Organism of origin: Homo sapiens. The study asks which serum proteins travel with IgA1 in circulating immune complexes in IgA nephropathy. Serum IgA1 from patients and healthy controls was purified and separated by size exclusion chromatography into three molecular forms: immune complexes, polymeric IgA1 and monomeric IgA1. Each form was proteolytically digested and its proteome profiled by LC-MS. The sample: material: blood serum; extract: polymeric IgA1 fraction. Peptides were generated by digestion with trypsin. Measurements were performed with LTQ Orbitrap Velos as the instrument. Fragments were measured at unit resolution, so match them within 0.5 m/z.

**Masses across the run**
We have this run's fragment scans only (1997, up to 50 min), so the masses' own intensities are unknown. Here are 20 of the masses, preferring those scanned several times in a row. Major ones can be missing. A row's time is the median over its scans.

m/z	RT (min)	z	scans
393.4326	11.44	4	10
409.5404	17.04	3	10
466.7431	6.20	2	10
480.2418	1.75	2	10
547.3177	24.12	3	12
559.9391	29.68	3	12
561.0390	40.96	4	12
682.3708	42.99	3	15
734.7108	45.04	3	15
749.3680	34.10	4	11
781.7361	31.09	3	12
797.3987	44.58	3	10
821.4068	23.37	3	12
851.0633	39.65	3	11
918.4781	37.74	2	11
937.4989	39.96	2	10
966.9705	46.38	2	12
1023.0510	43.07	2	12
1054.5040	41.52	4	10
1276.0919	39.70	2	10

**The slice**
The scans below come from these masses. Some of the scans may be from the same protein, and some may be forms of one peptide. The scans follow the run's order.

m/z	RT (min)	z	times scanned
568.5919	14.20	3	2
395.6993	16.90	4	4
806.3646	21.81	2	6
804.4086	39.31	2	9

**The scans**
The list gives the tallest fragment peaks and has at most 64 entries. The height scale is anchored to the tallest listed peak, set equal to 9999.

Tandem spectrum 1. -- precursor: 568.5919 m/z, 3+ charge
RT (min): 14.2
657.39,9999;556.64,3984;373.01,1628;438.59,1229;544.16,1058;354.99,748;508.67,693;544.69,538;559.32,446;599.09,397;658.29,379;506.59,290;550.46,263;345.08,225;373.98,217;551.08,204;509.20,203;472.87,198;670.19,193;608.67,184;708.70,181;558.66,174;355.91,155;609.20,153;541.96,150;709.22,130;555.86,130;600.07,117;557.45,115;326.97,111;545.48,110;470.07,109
Ion assignments: 508.67 y9++, 544.16 y10++ +A, 657.39 y12++ +PE, 438.59 y12+++, 373.01 b4-H2O, 556.64 b11-H2O++, 373.98 b4-H2O iso1
Putative IDs:
- EGTCPEAPTDECKPVK | very likely, 90%
Protein: Serotransferrin (TF, P02787)

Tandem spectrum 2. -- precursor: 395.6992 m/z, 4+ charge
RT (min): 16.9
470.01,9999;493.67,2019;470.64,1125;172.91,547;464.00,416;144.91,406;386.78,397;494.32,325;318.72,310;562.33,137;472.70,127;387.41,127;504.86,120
Ion assignments: 318.72 y6++, 464.00 b8-H2O++
Putative IDs:
- EVEVDRSETSTSLK | toss-up, 60%
- something else | toss-up, 40%
Protein: Collagen alpha-1(XII) chain (COL12A1, Q99715), if the peptide is right

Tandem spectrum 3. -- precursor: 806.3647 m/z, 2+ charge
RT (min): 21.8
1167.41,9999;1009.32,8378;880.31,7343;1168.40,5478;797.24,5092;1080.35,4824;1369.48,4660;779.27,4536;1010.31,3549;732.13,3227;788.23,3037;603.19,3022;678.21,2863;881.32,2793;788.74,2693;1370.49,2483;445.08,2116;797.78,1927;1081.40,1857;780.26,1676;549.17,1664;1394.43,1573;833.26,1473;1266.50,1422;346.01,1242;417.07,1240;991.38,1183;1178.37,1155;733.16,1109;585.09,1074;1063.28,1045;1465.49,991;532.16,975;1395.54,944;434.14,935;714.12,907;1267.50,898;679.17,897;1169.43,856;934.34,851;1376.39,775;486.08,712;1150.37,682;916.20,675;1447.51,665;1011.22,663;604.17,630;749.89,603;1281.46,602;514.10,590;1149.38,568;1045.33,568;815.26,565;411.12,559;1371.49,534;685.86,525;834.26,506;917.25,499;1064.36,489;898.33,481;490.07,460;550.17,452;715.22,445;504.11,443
Ion assignments: 434.14 y4, 549.17 y5 +D, 678.21 y6 +E, 779.27 y7 +T, 880.31 y8 +T, 1009.32 y9 +E, 1080.35 y10 +A, 1167.41 y11 +S, 1266.50 y12 +V, 1369.48 y13 +C, 749.89 y14++ +E, 346.01 b3 +IEC, 445.08 b4 +V, 532.16 b5 +S, 603.19 b6 +A, 732.13 b7 +E, 833.26 b8 +T, 934.34 b9 +T, 1063.28 b10 +E, 1178.37 b11 +D, 1281.46 b12 +C, 1394.43 b13 +I, 1465.49 b14 +A, 991.38 y9-H2O, 1149.38 y11-H2O, 514.10 b5-H2O, 585.09 b6-H2O, 714.12 b7-H2O, 815.26 b8-H2O, 916.20 b9-H2O, 1045.33 b10-H2O, 1376.39 b13-H2O, 1447.51 b14-H2O, 504.11 a5, 417.07 a4 or y4-NH3, 797.24 precursor-H2O++, 550.17 y5 iso1, 604.17 b6 iso1, 679.17 y6 iso1, 733.16 b7 iso1, 780.26 y7 iso1, 834.26 b8 iso1, 881.32 y8 iso1, 917.25 b9-H2O iso1, 1010.31 y9 iso1, 1064.36 b10 iso1, 1081.40 y10 iso1, 1168.40 y11 iso1, 1267.50 y12 iso1, 1370.49 y13 iso1, 1395.54 b13 iso1
Putative IDs:
- IECVSAETTEDCIAK | near certain, 99%
Protein: Serotransferrin (TF, P02787)

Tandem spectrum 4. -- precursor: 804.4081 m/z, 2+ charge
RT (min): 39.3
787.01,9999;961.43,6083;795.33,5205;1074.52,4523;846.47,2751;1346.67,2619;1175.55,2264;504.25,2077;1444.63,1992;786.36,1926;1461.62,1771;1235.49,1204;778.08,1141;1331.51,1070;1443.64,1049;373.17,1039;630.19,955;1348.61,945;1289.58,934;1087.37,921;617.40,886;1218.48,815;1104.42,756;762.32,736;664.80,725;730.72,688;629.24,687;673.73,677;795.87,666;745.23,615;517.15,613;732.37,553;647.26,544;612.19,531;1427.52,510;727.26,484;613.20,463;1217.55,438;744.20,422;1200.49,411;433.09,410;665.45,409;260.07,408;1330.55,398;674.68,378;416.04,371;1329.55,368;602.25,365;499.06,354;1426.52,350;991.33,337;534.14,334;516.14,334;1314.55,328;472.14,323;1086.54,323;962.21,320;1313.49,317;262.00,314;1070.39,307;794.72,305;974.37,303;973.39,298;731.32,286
Ion assignments: 262.00 y2 +SR, 504.25 y4 +LE, 1218.48 y11, 617.40 b6, 732.37 b7 +D, 1104.42 b10 +KFP, 1217.55 b11 +L, 1346.67 b12 +E, 373.17 y3-H2O, 973.39 y8-H2O, 1330.55 y12-NH3, 1443.64 y13-NH3, 1086.54 b10-H2O, 1087.37 b10-NH3 or y10-H2O, 795.33 precursor-H2O++
Putative IDs:
- M(ox)LEIGGDKFPLESR | near certain, 98%
Protein: Electroneutral sodium bicarbonate exchanger 1 (SLC4A8, Q2Y0W8)

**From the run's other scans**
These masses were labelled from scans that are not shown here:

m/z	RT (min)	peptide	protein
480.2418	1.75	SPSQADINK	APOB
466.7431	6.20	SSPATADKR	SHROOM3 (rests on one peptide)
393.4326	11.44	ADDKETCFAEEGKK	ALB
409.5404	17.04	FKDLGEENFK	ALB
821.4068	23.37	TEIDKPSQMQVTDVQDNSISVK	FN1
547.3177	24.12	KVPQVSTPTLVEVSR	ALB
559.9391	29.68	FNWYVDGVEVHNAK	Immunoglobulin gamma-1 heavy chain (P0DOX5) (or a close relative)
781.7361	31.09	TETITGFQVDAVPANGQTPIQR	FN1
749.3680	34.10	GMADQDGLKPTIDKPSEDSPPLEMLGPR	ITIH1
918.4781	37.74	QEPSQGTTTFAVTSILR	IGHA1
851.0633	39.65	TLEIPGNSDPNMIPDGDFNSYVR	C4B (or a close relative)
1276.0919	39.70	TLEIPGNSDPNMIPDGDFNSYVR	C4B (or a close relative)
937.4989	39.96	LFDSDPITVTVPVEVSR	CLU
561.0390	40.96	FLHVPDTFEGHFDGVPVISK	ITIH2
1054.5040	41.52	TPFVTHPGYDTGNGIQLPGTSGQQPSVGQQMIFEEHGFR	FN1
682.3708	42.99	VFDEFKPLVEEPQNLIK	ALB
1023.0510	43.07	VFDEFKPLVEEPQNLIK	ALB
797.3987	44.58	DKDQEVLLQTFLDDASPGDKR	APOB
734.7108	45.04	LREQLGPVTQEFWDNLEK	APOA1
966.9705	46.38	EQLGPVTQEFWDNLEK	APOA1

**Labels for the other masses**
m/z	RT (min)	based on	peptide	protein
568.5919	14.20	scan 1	EGTCPEAPTDECKPVK	TF
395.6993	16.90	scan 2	EVEVDRSETSTSLK (uncertain)	COL12A1, if the peptide is right
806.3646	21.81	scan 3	IECVSAETTEDCIAK	TF
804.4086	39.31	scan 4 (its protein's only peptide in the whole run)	M(ox)LEIGGDKFPLESR	SLC4A8 (rests on one peptide)

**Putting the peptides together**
- Scans 1 and 3: 2 peptides of Serotransferrin (TF, P02787). These scans cover residues 347-362 and 385-399 of its 698 residues.